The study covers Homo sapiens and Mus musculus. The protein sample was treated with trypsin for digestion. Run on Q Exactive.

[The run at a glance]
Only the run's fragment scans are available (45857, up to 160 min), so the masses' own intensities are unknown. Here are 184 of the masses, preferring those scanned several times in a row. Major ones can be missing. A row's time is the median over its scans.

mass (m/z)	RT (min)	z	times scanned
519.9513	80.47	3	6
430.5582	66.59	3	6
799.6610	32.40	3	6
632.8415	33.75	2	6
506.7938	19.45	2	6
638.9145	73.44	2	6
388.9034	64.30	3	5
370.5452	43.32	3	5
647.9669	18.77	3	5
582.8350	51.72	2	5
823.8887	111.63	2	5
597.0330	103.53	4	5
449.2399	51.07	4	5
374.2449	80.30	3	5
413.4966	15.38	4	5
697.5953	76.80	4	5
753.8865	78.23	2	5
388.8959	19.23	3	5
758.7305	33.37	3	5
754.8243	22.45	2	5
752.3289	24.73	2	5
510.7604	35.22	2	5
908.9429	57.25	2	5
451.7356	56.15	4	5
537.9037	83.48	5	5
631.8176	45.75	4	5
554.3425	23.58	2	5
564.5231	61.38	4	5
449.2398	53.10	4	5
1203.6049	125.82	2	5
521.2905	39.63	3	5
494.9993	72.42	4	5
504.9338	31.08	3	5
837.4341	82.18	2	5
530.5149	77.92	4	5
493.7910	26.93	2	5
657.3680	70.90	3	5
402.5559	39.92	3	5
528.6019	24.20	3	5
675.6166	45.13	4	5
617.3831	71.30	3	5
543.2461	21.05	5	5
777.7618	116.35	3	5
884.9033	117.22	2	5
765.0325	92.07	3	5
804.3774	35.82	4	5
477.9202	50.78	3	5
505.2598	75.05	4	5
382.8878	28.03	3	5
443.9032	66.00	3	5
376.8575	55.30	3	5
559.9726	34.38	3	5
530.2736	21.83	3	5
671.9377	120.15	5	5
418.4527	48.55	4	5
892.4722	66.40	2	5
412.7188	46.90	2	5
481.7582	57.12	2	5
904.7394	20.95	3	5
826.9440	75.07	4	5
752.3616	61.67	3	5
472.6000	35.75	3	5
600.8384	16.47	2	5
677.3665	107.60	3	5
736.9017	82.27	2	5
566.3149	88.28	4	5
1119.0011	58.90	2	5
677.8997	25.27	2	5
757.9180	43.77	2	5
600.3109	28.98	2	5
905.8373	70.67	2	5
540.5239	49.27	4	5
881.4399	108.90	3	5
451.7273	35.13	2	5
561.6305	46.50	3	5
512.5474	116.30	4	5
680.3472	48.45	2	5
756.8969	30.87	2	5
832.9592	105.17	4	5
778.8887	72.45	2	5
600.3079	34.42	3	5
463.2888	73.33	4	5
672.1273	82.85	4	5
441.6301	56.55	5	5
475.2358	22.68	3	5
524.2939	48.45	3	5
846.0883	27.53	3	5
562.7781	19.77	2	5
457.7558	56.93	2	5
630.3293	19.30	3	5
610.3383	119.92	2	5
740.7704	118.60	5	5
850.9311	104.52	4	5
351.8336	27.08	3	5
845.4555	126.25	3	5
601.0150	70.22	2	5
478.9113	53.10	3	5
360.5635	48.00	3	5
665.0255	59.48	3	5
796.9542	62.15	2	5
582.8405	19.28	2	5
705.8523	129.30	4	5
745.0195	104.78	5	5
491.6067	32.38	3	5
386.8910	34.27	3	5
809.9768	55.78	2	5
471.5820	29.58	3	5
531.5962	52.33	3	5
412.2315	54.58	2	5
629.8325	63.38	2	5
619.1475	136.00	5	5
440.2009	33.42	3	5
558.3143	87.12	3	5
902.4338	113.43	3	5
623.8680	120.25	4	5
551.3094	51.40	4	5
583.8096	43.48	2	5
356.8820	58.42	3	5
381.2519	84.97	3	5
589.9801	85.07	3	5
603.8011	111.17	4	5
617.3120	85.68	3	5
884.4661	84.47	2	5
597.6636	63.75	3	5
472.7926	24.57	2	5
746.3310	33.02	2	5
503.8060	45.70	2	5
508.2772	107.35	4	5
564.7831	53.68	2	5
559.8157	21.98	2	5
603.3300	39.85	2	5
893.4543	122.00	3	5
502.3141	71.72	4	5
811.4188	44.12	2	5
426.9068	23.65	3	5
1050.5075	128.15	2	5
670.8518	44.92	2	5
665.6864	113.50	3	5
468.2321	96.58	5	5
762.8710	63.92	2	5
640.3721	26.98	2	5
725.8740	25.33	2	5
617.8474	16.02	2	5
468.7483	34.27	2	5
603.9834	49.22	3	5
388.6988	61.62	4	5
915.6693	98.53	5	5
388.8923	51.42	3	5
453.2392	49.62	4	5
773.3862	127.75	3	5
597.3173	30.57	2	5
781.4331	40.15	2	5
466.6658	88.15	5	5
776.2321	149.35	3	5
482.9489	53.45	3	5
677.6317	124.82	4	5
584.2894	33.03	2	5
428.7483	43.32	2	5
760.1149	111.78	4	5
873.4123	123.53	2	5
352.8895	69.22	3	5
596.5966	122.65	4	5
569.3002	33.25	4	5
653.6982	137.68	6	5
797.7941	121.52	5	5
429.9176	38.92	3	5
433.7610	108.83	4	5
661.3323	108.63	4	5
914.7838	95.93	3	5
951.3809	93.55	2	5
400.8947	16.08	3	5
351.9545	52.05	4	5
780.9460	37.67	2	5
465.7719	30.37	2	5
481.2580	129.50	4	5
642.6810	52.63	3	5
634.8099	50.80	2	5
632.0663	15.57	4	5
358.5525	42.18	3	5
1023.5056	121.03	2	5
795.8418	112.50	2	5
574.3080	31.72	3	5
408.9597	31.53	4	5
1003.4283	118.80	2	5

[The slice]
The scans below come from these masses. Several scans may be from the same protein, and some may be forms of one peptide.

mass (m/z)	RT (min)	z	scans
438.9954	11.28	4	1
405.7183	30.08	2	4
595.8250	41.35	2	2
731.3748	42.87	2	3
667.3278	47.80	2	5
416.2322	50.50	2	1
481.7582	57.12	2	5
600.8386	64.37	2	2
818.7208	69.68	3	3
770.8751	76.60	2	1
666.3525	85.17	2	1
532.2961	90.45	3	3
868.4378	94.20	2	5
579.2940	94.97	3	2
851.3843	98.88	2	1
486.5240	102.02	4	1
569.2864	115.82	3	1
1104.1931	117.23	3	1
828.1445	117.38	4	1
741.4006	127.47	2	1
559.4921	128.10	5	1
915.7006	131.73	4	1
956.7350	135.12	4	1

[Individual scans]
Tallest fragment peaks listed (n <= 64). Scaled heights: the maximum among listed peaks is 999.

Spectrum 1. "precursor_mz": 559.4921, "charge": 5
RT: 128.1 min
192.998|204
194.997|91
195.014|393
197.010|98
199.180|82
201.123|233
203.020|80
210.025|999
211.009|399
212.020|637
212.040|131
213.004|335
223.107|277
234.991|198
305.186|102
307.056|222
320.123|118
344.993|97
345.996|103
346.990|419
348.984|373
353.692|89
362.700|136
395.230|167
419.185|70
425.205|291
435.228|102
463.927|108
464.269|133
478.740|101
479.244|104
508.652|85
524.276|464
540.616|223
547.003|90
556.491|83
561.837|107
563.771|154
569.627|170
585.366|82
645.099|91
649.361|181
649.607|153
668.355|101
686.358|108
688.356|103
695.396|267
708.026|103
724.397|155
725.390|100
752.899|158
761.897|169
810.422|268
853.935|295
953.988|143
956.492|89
Ion assignments:
395.23 → y3 +FTK
688.36 → y11++
761.90 → y12++ +F
810.42 → y13++ +P
540.62 → y13+++
853.94 → y14++ +S
569.63 → y14+++
953.99 → y16++ +SL
425.21 → b3 +MRH
524.28 → b4 +V
724.40 → b6 +IS
362.70 → b6++
353.69 → b6-H2O++
435.23 → b7-H2O++
478.74 → b8-H2O++
479.24 → b8-H2O++ M+1
Shortlist:
#1 MRHVISYSLSPFEQRAYPHVFTK 0.90

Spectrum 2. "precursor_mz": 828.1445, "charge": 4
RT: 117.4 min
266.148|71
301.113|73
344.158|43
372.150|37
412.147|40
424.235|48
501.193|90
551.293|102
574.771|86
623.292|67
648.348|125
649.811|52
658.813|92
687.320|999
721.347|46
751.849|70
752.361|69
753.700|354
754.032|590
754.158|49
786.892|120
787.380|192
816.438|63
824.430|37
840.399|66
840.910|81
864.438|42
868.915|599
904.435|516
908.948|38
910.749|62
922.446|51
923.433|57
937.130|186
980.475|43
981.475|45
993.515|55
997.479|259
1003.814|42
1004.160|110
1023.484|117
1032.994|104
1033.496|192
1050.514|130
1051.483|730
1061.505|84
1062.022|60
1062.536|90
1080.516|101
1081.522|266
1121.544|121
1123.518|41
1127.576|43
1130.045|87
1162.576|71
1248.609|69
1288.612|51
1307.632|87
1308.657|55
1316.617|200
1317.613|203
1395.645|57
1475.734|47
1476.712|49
Ion assignments:
687.32 → y5
344.16 → y5++
1395.65 → y12
840.40 → y15++ +GAR
868.92 → y16++ +G
904.44 → y17++ +A
997.48 → y18++ +W
1032.99 → y19++ +A
1081.52 → y20++ +P
721.35 → y20+++
1130.05 → y21++ +P
753.70 → y21+++
937.13 → y26+++
1003.81 → y28+++ +AE
301.11 → b4
372.15 → b5 +A
501.19 → b6 +E
922.45 → b10
1051.48 → b11 +E
574.77 → b12++ +P
623.29 → b13++ +P
1316.62 → b14 +A
658.81 → b14++
751.85 → b15++ +W
787.38 → b16++ +A
1121.54 → y21-NH3++
1023.48 → a11
266.15 → internal-PPA
551.29 → internal-PRPAE
648.35 → internal-PRPAEP
754.03 → y21+++ M+1
1033.50 → y19++ M+1
1317.61 → b14 M+1
Shortlist:
#1 AGGDAEPRPAEPPAWAGGARPGPGVWDPNWDR 0.90

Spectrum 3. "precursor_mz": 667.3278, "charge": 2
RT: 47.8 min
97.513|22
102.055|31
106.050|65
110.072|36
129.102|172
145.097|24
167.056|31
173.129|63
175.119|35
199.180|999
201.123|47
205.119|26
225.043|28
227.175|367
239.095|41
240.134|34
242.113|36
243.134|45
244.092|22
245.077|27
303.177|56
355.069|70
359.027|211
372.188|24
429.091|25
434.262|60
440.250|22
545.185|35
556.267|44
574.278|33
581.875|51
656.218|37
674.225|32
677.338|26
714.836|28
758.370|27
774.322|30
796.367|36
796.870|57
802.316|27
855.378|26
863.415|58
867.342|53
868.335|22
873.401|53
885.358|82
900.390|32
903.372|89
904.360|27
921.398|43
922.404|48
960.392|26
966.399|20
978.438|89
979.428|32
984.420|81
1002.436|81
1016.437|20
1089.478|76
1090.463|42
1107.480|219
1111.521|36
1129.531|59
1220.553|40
Ion assignments:
106.05 → y1 +S
205.12 → y2 +V
434.26 → y4 +KT
677.34 → y6 +NE
863.42 → y8 +GE
978.44 → y9 +N(+0.98)
1107.48 → y10 +E
1220.55 → y11 +I
227.18 → b2 +II
900.39 → b8
1129.53 → b10 +KT
1089.48 → y10-H2O
1090.46 → y10-NH3
1111.52 → b10-H2O
556.27 → b10-H2O++
199.18 → a2
173.13 → internal-TV-CO
201.12 → internal-TV
243.13 → internal-IE
244.09 → internal-EN
245.08 → internal-EN(+0.98)
372.19 → internal-NEK
102.06 → immonium E
Shortlist:
#1 IIEN(+0.98)GENEKTVS 0.99

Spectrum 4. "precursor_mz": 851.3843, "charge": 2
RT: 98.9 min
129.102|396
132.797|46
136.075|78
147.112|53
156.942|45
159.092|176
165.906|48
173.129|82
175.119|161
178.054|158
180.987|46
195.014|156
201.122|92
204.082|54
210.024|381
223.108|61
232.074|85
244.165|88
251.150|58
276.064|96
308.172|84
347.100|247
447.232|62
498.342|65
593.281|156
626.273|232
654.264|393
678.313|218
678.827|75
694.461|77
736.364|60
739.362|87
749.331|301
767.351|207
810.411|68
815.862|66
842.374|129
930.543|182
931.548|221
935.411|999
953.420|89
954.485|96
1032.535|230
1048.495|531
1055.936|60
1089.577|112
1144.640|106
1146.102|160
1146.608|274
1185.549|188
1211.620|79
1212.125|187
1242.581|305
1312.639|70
Ion assignments:
175.12 → y1 +R
447.23 → y4 +NAS
749.33 → y7 +AC(+57.02)A
935.41 → y8 +W
1048.50 → y9 +I
1185.55 → y10 +H
593.28 → y10++
1242.58 → y11 +G
815.86 → y14++ +C(+57.02)DL
232.07 → b2 +AC(+57.02)
347.10 → b3 +D
654.26 → b6 +LGH
767.35 → b7 +I
953.42 → b8 +W
204.08 → a2
626.27 → a6
842.37 → prec-H2O++
251.15 → internal-HI
276.06 → internal-C(+57.02)D
308.17 → internal-LGH
159.09 → immonium W
Shortlist:
#1 AC(+57.02)DLGHIWAC(+57.02)ANASR 0.99

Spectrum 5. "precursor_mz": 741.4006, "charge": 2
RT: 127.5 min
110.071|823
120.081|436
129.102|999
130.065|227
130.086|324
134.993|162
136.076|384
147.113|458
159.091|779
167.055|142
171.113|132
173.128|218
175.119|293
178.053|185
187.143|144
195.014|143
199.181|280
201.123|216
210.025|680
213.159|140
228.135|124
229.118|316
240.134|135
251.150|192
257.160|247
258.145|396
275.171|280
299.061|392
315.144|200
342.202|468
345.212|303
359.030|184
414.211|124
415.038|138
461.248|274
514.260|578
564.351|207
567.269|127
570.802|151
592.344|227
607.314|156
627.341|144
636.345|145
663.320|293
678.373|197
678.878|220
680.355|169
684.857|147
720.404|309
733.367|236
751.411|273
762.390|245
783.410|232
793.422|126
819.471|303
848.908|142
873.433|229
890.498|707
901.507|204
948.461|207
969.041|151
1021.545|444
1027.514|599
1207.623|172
Ion assignments:
147.11 → y1 +K
275.17 → y2 +Q
461.25 → y3 +W
663.32 → y5 +AM
762.39 → y6 +V
1027.51 → y8 +HQ
514.26 → y8++
570.80 → y9++ +L
627.34 → y10++ +I
684.86 → y11++ +D
229.12 → b2 +LD
342.20 → b3 +I
592.34 → b5 +LH
720.40 → b6 +Q
819.47 → b7 +V
890.50 → b8 +A
1021.55 → b9 +M
1207.62 → b10 +W
129.10 → y1-H2O
130.09 → y1-NH3
257.16 → y2-H2O
258.15 → y2-NH3
873.43 → y7-NH3
201.12 → a2
564.35 → a5
171.11 → internal-VA
228.14 → internal-QV
251.15 → internal-LH
315.14 → internal-WQ
110.07 → immonium H
159.09 → immonium W
Shortlist:
#1 LDILHQVAMWQK 0.99

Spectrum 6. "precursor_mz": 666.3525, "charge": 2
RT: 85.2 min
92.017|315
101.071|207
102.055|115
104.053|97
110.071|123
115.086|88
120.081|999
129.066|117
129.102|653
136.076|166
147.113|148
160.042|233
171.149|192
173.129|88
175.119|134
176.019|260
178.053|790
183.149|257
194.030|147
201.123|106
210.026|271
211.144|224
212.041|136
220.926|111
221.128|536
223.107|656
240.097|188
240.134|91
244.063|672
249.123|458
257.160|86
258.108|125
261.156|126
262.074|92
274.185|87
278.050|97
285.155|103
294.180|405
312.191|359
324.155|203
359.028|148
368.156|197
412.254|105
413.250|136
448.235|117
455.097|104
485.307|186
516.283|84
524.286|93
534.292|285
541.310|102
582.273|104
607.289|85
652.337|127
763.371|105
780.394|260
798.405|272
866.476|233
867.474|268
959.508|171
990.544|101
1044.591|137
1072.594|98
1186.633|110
Ion assignments:
223.11 → y2 +FG
324.16 → y3 +T
534.29 → y5 +PL
258.11 → b2 +EQ
798.41 → b7
448.24 → b8++ +P
516.28 → y5-H2O
240.10 → b2-H2O
368.16 → b3-H2O
652.34 → b6-H2O
780.39 → b7-H2O
990.54 → b9-H2O
102.06 → a1
285.16 → internal-GVQ
294.18 → internal-PLT-H2O
312.19 → internal-PLT
413.25 → internal-QKGV
101.07 → immonium Q
120.08 → immonium F
Shortlist:
#1 EQQKGVQPLTFG 0.90

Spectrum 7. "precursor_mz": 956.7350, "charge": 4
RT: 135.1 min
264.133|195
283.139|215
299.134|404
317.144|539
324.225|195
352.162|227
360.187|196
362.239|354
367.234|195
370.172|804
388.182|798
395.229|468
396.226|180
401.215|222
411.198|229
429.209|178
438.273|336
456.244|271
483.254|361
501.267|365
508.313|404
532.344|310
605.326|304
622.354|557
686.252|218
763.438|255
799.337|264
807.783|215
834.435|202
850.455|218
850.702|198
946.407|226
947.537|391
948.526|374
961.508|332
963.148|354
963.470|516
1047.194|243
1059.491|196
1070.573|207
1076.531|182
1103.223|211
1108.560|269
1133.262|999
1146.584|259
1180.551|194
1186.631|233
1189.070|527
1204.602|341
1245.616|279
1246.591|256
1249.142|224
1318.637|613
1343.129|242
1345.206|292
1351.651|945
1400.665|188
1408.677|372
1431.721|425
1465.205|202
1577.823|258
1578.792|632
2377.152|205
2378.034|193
Ion assignments: -
Shortlist: not identified

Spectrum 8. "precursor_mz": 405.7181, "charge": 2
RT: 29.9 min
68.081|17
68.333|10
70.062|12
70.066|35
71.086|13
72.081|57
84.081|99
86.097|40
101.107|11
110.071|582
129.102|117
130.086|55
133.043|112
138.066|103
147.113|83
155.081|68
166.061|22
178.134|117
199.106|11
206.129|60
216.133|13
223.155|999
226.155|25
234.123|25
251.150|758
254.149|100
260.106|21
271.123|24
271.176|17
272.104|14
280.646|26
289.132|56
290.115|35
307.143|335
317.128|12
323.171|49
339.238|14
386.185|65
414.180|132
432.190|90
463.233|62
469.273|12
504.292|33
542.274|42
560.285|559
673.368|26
Ion assignments:
147.11 → y1 +K
307.14 → y2 +C(+57.02)
463.23 → y4 +GV
560.29 → y5 +P
280.65 → y5++
673.37 → y6 +L
251.15 → b2 +HL
504.29 → b5 +PGV
129.10 → y1-H2O
130.09 → y1-NH3
289.13 → y2-H2O
290.12 → y2-NH3
223.16 → a2
155.08 → internal-PG
254.15 → internal-PGV
260.11 → internal-VC(+57.02)
317.13 → internal-GVC(+57.02)
414.18 → internal-PGVC(+57.02)
70.07 → immonium P
72.08 → immonium V
84.08 → immonium K-NH3
86.10 → immonium L/I
101.11 → immonium K
110.07 → immonium H
133.04 → immonium C(cam)
Shortlist:
#1 HLPGVC(+57.02)K 0.99

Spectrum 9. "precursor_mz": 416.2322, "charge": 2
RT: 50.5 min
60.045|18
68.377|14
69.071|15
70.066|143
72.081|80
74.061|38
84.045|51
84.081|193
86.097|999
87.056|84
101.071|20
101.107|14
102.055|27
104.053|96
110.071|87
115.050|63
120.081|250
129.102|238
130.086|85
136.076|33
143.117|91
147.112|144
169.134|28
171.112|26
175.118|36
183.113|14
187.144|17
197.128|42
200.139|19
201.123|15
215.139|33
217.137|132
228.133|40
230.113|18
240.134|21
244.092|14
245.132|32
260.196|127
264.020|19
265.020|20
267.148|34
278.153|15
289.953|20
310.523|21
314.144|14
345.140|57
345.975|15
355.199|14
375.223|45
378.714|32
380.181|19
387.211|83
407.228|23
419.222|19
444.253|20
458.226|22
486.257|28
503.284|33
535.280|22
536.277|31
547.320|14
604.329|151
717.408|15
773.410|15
Ion assignments:
147.11 → y1 +K
260.20 → y2 +L
375.22 → y3 +D
503.28 → y4 +Q
604.33 → y5 +T
717.41 → y6 +L
115.05 → b2 +GG
228.13 → b3 +L
129.10 → y1-H2O
130.09 → y1-NH3
486.26 → y4-NH3
378.71 → y7-H2O++
87.06 → a2
200.14 → a3
407.23 → prec-H2O++
143.12 → internal-GL-CO
171.11 → internal-GL
187.14 → internal-LT-CO
197.13 → internal-LT-H2O
215.14 → internal-LT
230.11 → internal-TQ
244.09 → internal-QD
345.14 → internal-TQD
458.23 → internal-LTQD
74.06 → immonium T
84.05 → immonium Q-NH3
84.08 → immonium K-NH3
86.10 → immonium L/I
101.07 → immonium Q
101.11 → immonium K
Shortlist:
#1 GGLTQDLK 0.99

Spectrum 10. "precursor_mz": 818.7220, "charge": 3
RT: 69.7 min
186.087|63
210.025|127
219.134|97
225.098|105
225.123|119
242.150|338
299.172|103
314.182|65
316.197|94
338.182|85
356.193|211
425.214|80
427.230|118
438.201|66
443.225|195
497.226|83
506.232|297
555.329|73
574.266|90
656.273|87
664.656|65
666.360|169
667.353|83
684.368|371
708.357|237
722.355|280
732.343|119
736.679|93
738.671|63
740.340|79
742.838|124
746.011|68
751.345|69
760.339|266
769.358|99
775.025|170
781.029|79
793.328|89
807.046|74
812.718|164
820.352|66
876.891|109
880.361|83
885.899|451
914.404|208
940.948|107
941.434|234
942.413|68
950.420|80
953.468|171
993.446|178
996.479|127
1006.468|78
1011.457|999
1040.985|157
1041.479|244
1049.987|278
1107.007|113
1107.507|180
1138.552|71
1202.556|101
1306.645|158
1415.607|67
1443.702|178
Ion assignments:
219.13 → y2 +SL
356.19 → y3 +H
443.23 → y4 +S
574.27 → y5 +M
914.40 → y9
1011.46 → y10 +P
506.23 → y10++
751.35 → y15++
885.90 → y18++ +PGD
950.42 → y19++ +E
1107.01 → y22++ +GQK
781.03 → y23+++ +Q
242.15 → b2 +LQ
299.17 → b3 +G
427.23 → b4 +Q
555.33 → b5 +K
684.37 → b6 +E
953.47 → b9 +PGD
1138.55 → b11 +QG
1306.65 → b13 +PA
1443.70 → b14 +H
722.36 → b14++
940.95 → b19++
1006.47 → b20++ +M
1049.99 → b21++ +S
338.18 → y3-H2O
425.21 → y4-H2O
993.45 → y10-H2O
497.23 → y10-H2O++
742.84 → y15-NH3++
876.89 → y18-H2O++
225.12 → b2-NH3
666.36 → b6-H2O
1040.99 → b21-H2O++
1041.48 → b21-NH3++
812.72 → prec-H2O+++
186.09 → internal-QG
225.10 → internal-SH
314.18 → internal-GQK
438.20 → internal-PPGAD
1107.51 → y22++ M+1
Shortlist:
#1 LQGQKEPGDQGPAHPPGADMSHSL 0.99

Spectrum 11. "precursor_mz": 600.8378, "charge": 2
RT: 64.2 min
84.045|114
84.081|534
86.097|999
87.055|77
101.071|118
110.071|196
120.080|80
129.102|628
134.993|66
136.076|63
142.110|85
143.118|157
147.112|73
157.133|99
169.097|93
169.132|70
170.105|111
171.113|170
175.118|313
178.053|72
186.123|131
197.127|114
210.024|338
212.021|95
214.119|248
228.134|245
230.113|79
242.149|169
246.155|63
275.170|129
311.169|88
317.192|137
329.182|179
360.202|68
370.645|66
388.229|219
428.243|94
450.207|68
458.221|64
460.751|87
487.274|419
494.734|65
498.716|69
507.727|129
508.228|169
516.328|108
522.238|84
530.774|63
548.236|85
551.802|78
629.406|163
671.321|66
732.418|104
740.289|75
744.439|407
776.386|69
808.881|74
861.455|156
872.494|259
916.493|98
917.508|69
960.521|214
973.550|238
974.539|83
Compared with scan 9, the neutral mass is about 369.21 Da heavier. Shared peaks include scan 9's b3. Shifted by that mass: scan 9's y1 to 516.33 (y5 here), y2 to 629.41 (y6 here), y3 to 744.44 (y7 here), y4 to 872.49 (y8 here), y5 to 973.55 (y9 here).
Ion assignments:
175.12 → y1 +R
246.16 → y2 +A
317.19 → y3 +A
388.23 → y4 +A
516.33 → y5 +K
629.41 → y6 +L
744.44 → y7 +D
872.49 → y8 +Q
973.55 → y9 +T
487.27 → y9++
228.13 → b3 +GGL
329.18 → b4 +T
428.24 → y8-NH3++
311.17 → b4-H2O
87.06 → a2
214.12 → internal-AAA
458.22 → internal-LTQD
84.05 → immonium Q-NH3
84.08 → immonium K-NH3
86.10 → immonium L/I
101.07 → immonium Q
Shortlist:
#1 GGLTQDLKAAAR 0.99

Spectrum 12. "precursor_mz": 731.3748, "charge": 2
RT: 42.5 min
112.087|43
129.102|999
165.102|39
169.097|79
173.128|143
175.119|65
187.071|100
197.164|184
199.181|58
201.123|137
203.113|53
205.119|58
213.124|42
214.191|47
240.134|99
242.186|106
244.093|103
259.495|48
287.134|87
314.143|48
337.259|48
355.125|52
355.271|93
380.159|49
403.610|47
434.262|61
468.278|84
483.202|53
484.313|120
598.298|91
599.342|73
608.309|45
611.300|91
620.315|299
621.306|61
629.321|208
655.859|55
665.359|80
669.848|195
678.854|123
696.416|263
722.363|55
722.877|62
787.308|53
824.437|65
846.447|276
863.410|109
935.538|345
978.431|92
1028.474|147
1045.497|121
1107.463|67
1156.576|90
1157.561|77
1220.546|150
Relative to scan 3, the neutral mass is about 128.09 Da heavier. The peaks in common include that scan's y2, y4, y8, y9, y10 and y11. Moved by the same mass: scan 3's b2 to 355.27 (b3 here), b8 to 1028.47 (b9 here).
Ion assignments:
205.12 → y2 +VS
434.26 → y4 +KT
863.41 → y8
978.43 → y9 +N(+0.98)
1107.46 → y10 +E
1220.55 → y11 +I
242.19 → b2 +KI
355.27 → b3 +I
484.31 → b4 +E
599.34 → b5 +N(+0.98)
1028.47 → b9
1156.58 → b10 +K
629.32 → b11++ +T
678.85 → b12++ +V
337.26 → b3-H2O
620.32 → b11-H2O++
669.85 → b12-H2O++
214.19 → a2
722.36 → prec-H2O++
Shortlist:
#1 KIIEN(+0.98)GENEKTVS 0.99

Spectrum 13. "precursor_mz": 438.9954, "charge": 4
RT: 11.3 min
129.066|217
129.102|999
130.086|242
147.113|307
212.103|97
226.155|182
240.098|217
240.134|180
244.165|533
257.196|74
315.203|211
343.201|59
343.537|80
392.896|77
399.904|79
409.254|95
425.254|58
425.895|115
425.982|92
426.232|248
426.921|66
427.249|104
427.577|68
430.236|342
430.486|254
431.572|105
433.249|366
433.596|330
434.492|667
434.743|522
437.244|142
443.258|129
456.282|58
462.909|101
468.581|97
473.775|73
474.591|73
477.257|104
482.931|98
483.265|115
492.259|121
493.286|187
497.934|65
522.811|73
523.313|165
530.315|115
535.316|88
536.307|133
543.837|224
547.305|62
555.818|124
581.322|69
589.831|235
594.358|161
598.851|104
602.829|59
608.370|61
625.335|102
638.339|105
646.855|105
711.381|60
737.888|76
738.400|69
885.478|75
Ion assignments:
147.11 → y1 +K
244.17 → y2 +P
315.20 → y3 +A
443.26 → y4 +Q
885.48 → y8
555.82 → y10++ +PK
456.28 → y12+++ +KK
434.74 → b7++
129.10 → y1-H2O
130.09 → y1-NH3
226.16 → y2-H2O
426.23 → y4-NH3
547.31 → y10-NH3++
240.10 → b2-H2O
625.34 → b5-H2O
589.83 → b10-H2O++
646.86 → b11-H2O++
711.38 → b12-NH3++
434.49 → prec-H2O++++
Shortlist:
#1 EQEKKPKKEANQAPK 0.99

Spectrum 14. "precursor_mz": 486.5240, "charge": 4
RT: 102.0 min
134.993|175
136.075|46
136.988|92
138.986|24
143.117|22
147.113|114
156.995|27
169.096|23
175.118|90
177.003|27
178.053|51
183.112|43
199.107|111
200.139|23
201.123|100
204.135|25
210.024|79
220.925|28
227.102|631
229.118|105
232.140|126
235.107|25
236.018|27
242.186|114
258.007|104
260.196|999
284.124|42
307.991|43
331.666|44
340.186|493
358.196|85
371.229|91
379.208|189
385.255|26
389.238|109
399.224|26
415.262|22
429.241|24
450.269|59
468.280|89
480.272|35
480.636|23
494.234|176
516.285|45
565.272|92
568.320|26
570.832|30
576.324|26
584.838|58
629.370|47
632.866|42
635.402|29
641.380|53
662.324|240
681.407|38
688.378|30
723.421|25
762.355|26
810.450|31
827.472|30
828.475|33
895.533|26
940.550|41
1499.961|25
Ion assignments:
175.12 → y1 +R
232.14 → y2 +G
379.21 → y3 +F
494.23 → y4 +D
565.27 → y5 +A
662.32 → y6 +P
331.67 → y6++
229.12 → b2 +LD
584.84 → b10++
641.38 → b11++ +L
576.32 → b10-NH3++
632.87 → b11-NH3++
201.12 → a2
284.12 → internal-PAD
Shortlist:
#1 LDLSKNKLQQLPADFGR 0.99

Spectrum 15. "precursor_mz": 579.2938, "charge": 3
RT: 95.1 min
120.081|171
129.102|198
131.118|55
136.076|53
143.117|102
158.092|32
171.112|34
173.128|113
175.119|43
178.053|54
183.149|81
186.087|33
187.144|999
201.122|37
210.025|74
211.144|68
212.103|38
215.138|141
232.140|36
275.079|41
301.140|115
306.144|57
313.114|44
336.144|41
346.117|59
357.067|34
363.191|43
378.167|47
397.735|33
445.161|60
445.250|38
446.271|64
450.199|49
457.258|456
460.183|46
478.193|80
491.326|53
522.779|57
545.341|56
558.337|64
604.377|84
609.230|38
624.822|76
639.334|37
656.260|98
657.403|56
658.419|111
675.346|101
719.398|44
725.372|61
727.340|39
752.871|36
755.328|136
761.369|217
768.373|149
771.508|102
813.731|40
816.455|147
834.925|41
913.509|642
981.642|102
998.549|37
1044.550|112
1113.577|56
Ion assignments:
604.38 → y5
719.40 → y6 +D
816.46 → y7 +P
913.51 → y8 +P
457.26 → y8++
1044.55 → y9 +M
522.78 → y9++
624.82 → y11++ +GF
675.35 → y12++ +T
761.37 → y14++ +GD
215.14 → b2 +TL
187.14 → a2
143.12 → internal-LG-CO
171.11 → internal-LG
306.14 → internal-TGF
120.08 → immonium F
Shortlist:
#1 TLGDTGFMPPDKITRS 0.99

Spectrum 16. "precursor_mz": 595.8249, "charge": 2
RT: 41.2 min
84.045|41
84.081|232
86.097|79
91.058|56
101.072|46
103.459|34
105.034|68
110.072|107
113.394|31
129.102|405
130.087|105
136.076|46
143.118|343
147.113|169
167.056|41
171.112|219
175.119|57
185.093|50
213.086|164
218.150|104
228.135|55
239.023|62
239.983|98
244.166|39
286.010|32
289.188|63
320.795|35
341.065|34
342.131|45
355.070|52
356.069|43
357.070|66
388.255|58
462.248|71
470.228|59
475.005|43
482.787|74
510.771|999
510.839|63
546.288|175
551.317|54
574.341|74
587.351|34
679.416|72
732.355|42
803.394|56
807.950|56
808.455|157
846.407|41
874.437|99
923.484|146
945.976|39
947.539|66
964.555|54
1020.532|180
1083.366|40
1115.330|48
Ion assignments:
147.11 → y1 +K
218.15 → y2 +A
289.19 → y3 +A
388.26 → y4 +V
551.32 → y5 +Y
679.42 → y6 +K
808.46 → y7 +E
923.48 → y8 +D
462.25 → y8++
1020.53 → y9 +P
510.77 → y9++
546.29 → y10++ +A
171.11 → b2 +VA
803.39 → b7
129.10 → y1-H2O
130.09 → y1-NH3
143.12 → a2
185.09 → internal-PD-CO
213.09 → internal-PD
342.13 → internal-PDE
470.23 → internal-PDEK
732.36 → internal-PDEKYV
84.05 → immonium E-H2O
84.08 → immonium K-NH3
136.08 → immonium Y
Shortlist:
#1 VAPDEKYVAAK 0.99

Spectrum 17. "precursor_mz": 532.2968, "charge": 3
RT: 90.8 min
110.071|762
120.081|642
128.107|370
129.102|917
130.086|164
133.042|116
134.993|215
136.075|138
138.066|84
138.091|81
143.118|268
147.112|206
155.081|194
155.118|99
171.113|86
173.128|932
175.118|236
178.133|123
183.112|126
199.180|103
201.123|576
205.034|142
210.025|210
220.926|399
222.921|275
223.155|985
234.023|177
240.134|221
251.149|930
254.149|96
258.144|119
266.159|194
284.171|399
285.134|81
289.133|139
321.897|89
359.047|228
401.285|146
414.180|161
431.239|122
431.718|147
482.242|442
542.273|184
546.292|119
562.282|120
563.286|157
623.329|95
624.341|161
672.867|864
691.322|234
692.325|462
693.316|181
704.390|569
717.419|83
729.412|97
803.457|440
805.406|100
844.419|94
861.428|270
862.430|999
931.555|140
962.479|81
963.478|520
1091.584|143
Relative to scan 8, the neutral mass is about 784.45 Da heavier. Recurring here: scan 8's b2. Moved by the same mass, divided by the ion's charge: that scan's y1 to 931.56 (y8 here), y2 to 1091.58 (y9 here), y5++ to 672.87 (y12++ here).
Ion assignments:
175.12 → y1 +R
401.29 → y3 +LL
704.39 → y6 +STD
803.46 → y7 +V
931.56 → y8 +K
1091.58 → y9 +C(+57.02)
546.29 → y9++
624.34 → y11++ +GV
672.87 → y12++ +P
729.41 → y13++ +L
251.15 → b2 +HL
223.16 → a2
254.15 → internal-PGV
414.18 → internal-PGVC(+57.02)
542.27 → internal-PGVC(+57.02)K
110.07 → immonium H
133.04 → immonium C(cam)
Shortlist:
#1 HLPGVC(+57.02)KVSTDLLR 0.99

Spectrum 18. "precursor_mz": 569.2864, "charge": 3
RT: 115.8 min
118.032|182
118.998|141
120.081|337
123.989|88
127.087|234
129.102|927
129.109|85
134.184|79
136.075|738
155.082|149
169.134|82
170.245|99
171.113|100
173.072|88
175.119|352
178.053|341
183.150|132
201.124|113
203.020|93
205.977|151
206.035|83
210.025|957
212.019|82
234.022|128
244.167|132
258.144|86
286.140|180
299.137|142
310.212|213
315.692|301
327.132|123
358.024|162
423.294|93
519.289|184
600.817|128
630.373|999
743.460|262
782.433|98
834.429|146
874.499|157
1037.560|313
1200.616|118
Ion assignments:
175.12 → y1 +R
630.37 → y5
315.69 → y5++
743.46 → y6 +L
874.50 → y7 +M
1037.56 → y8 +Y
519.29 → y8++
1200.62 → y9 +Y
600.82 → y9++
155.08 → b2 +GP
127.09 → a2
286.14 → internal-PTS
299.14 → internal-YY-CO
327.13 → internal-YY
136.08 → immonium Y
Shortlist:
#1 GPTSYYYMLPMKVR 0.99

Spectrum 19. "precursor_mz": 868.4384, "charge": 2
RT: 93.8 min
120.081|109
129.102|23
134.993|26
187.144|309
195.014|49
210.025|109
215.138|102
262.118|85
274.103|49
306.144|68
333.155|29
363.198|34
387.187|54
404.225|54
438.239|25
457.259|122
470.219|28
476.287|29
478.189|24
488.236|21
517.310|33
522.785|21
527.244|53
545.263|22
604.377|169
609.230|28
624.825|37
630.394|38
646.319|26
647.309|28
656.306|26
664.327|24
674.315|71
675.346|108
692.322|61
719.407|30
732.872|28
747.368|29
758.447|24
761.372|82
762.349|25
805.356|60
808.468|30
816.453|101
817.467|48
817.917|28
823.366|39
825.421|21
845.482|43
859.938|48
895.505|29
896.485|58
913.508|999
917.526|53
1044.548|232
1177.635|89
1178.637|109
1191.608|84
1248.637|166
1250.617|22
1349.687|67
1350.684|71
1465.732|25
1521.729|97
The same neutral mass as scan 15, in a different charge state. The peaks in common include that scan's y7, y8, y8++, y9, y9++, y11++, y12++ and y14++.
Ion assignments:
363.20 → y3 +TRS
476.29 → y4 +I
604.38 → y5 +K
719.41 → y6 +D
816.45 → y7 +P
913.51 → y8 +P
457.26 → y8++
1044.55 → y9 +M
522.79 → y9++
1191.61 → y10 +F
1248.64 → y11 +G
624.83 → y11++
1349.69 → y12 +T
675.35 → y12++
732.87 → y13++ +D
1521.73 → y14 +G
761.37 → y14++
817.92 → y15++ +L
215.14 → b2 +TL
387.19 → b4 +GD
488.24 → b5 +T
545.26 → b6 +G
692.32 → b7 +F
823.37 → b8 +M
895.51 → y8-H2O
896.49 → y8-NH3
470.22 → b5-H2O
527.24 → b6-H2O
674.32 → b7-H2O
805.36 → b8-H2O
187.14 → a2
664.33 → a7
274.10 → internal-GDT
306.14 → internal-TGF
120.08 → immonium F
1350.68 → y12 M+1
Shortlist:
#1 TLGDTGFMPPDKITRS 0.99

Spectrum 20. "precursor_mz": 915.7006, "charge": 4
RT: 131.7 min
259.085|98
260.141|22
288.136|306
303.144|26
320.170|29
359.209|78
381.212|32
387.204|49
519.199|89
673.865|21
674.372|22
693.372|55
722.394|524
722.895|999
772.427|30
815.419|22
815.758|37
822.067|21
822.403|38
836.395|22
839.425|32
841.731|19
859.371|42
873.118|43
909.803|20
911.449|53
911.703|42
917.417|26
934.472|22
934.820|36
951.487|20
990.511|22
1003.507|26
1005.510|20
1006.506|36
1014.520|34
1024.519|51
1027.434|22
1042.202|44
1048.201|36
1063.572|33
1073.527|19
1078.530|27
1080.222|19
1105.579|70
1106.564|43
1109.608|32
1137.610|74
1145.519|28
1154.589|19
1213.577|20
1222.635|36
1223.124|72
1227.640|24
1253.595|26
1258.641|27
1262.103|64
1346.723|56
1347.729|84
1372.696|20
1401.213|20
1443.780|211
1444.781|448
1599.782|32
Ion assignments:
259.09 → y2 +HC
519.20 → y4 +PY
859.37 → y8
1145.52 → y11 +TQG
1213.58 → y22++
1262.10 → y23++ +P
841.73 → y23+++
320.17 → b2 +YR
693.37 → b5 +PLY
1024.52 → b8 +PFS
1137.61 → b9 +L
1599.78 → b13
1105.58 → b18++
1222.64 → b20++ +PH
815.42 → b20+++
1372.70 → b23++ +ATQ
1401.21 → b24++ +G
934.47 → b24+++
990.51 → b26+++ +PA
1080.22 → b29+++ +ATP
1027.43 → y10-NH3
1253.60 → y23-NH3++
303.14 → b2-NH3
772.43 → b6-H2O
387.20 → b6-NH3++
1006.51 → b8-H2O
1109.61 → a9
911.45 → prec-NH3++++
815.76 → b20+++ M+1
911.70 → prec-NH3++++ M+1
Shortlist:
#1 YRPLYPFSLPYSDFPRPLPHATQGPAATPYHC 0.90

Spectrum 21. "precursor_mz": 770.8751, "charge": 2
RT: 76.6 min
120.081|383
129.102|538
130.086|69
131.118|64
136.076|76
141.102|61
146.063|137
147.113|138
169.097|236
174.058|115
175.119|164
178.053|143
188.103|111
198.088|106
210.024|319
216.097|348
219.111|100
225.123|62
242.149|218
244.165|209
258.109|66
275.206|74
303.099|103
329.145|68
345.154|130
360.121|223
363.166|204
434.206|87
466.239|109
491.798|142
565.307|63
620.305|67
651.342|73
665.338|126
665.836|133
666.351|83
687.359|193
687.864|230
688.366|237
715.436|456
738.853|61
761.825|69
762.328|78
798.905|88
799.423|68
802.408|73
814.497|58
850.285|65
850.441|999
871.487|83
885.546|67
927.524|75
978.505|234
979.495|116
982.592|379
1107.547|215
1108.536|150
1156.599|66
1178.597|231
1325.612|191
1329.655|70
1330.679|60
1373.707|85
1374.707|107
Ion assignments:
175.12 → y1 +R
466.24 → y4 +GYA
565.31 → y5 +V
666.35 → y6 +T
850.44 → y8 +PS
978.51 → y9 +Q
1107.55 → y10 +E
1178.60 → y11 +A
216.10 → b2 +NT
363.17 → b3 +F
434.21 → b4 +A
198.09 → b2-H2O
345.15 → b3-H2O
188.10 → a2
329.15 → internal-AEQ
120.08 → immonium F
136.08 → immonium Y
Shortlist:
#1 NTFAEQPSTVGYAR 0.99

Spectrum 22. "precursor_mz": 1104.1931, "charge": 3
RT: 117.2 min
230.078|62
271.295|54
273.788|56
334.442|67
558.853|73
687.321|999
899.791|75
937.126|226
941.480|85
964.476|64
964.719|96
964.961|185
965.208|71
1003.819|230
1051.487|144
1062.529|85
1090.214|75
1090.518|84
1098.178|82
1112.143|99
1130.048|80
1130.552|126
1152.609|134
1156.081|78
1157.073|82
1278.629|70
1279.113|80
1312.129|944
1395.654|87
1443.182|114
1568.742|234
Ion assignments:
687.32 → y5
1395.65 → y12
1130.05 → y21++
1278.63 → y24++ +PAE
1051.49 → b11
1312.13 → b27++
1098.18 → prec-NH3+++
230.08 → internal-GGD
1130.55 → y21++ M+1
Shortlist:
#1 AGGDAEPRPAEPPAWAGGARPGPGVWDPNWDR at M+1 0.60

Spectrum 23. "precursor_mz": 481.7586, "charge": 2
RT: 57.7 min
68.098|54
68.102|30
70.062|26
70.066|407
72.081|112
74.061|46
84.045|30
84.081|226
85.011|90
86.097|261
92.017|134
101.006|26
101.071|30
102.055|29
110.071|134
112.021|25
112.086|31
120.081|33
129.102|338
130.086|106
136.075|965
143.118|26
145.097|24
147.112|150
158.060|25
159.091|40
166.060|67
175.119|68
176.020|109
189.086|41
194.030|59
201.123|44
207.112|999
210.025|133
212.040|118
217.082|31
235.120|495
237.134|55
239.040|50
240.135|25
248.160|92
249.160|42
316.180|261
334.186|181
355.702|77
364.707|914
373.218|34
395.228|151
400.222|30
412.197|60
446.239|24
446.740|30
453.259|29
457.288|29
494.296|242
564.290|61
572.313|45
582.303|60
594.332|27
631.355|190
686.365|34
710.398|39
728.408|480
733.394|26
Ion assignments:
147.11 → y1 +K
248.16 → y2 +T
395.23 → y3 +F
494.30 → y4 +V
631.36 → y5 +H
316.18 → y5++
728.41 → y6 +P
364.71 → y6++
446.24 → y7++ +Y
129.10 → y1-H2O
130.09 → y1-NH3
710.40 → y6-H2O
355.70 → y6-H2O++
207.11 → a2
235.12 → internal-PH
237.13 → internal-HV
334.19 → internal-PHV
582.30 → internal-PHVFT
70.07 → immonium P
72.08 → immonium V
74.06 → immonium T
84.08 → immonium K-NH3
110.07 → immonium H
120.08 → immonium F
136.08 → immonium Y
Shortlist:
#1 AYPHVFTK 0.99

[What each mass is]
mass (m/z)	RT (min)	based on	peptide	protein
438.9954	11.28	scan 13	EQEKKPKKEANQAPK	LRRC59
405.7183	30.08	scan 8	HLPGVC(+57.02)K	PGAM5
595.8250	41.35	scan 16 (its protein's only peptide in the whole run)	VAPDEKYVAAK	PREPL (rests on one peptide)
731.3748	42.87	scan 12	KIIEN(+0.98)GENEKTVS	REXO2
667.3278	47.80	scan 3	IIEN(+0.98)GENEKTVS	REXO2
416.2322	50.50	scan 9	GGLTQDLK	COA7
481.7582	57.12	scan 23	AYPHVFTK	UQCRQ
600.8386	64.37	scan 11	GGLTQDLKAAAR	COA7
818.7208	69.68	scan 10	LQGQKEPGDQGPAHPPGADMSHSL	MRPS2
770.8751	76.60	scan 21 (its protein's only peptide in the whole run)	NTFAEQPSTVGYAR	SLC25A21 (rests on one peptide)
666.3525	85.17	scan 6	EQQKGVQPLTFG	COA7
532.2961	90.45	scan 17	HLPGVC(+57.02)KVSTDLLR	PGAM5
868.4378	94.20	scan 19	TLGDTGFMPPDKITRS	PGAM5
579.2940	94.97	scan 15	TLGDTGFMPPDKITRS	PGAM5
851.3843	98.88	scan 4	AC(+57.02)DLGHIWAC(+57.02)ANASR	COA7
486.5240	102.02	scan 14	LDLSKNKLQQLPADFGR	LRRC59
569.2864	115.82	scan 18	GPTSYYYMLPMKVR	MRPL4
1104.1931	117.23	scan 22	AGGDAEPRPAEPPAWAGGARPGPGVWDPNWDR at M+1 (uncertain)	PGAM5, if the peptide is right
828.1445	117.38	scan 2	AGGDAEPRPAEPPAWAGGARPGPGVWDPNWDR	PGAM5
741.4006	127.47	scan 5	LDILHQVAMWQK	MRPL4
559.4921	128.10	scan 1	MRHVISYSLSPFEQRAYPHVFTK	UQCRQ
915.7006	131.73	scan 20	YRPLYPFSLPYSDFPRPLPHATQGPAATPYHC	MRPL4
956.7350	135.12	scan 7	unknown	-

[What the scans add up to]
- Scans 1 and 23: 2 peptides of Cytochrome b-c1 complex subunit 8 (UQCRQ, O14949). These scans cover residues 11-33 of its 82 residues.
- Scans 2, 8, 15, 17 and 19: 4 peptides of Serine/threonine-protein phosphatase PGAM5, mitochondrial (PGAM5, Q96HS1). These scans cover residues 33-64, 163-176 and 274-289 of its 289 residues. Scan 22 may belong here too.
- Scans 3 and 12: 2 peptides of Oligoribonuclease, mitochondrial (REXO2, Q9Y3B8). These scans cover residues 225-237 of its 237 residues.
- Scans 4, 6, 9 and 11: 4 peptides of Cytochrome c oxidase assembly factor 7 (COA7, Q96BR5). These scans cover residues 83-94, 178-192 and 220-231 of its 231 residues.
- Scans 5, 18 and 20: 3 peptides of Large ribosomal subunit protein uL4m (MRPL4, Q9BYD3). These scans cover residues 93-104, 157-170 and 280-311 of its 311 residues.
- Scans 13 and 14: 2 peptides of Leucine-rich repeat-containing protein 59 (LRRC59, Q96AG4). These scans cover residues 67-83 and 212-226 of its 307 residues.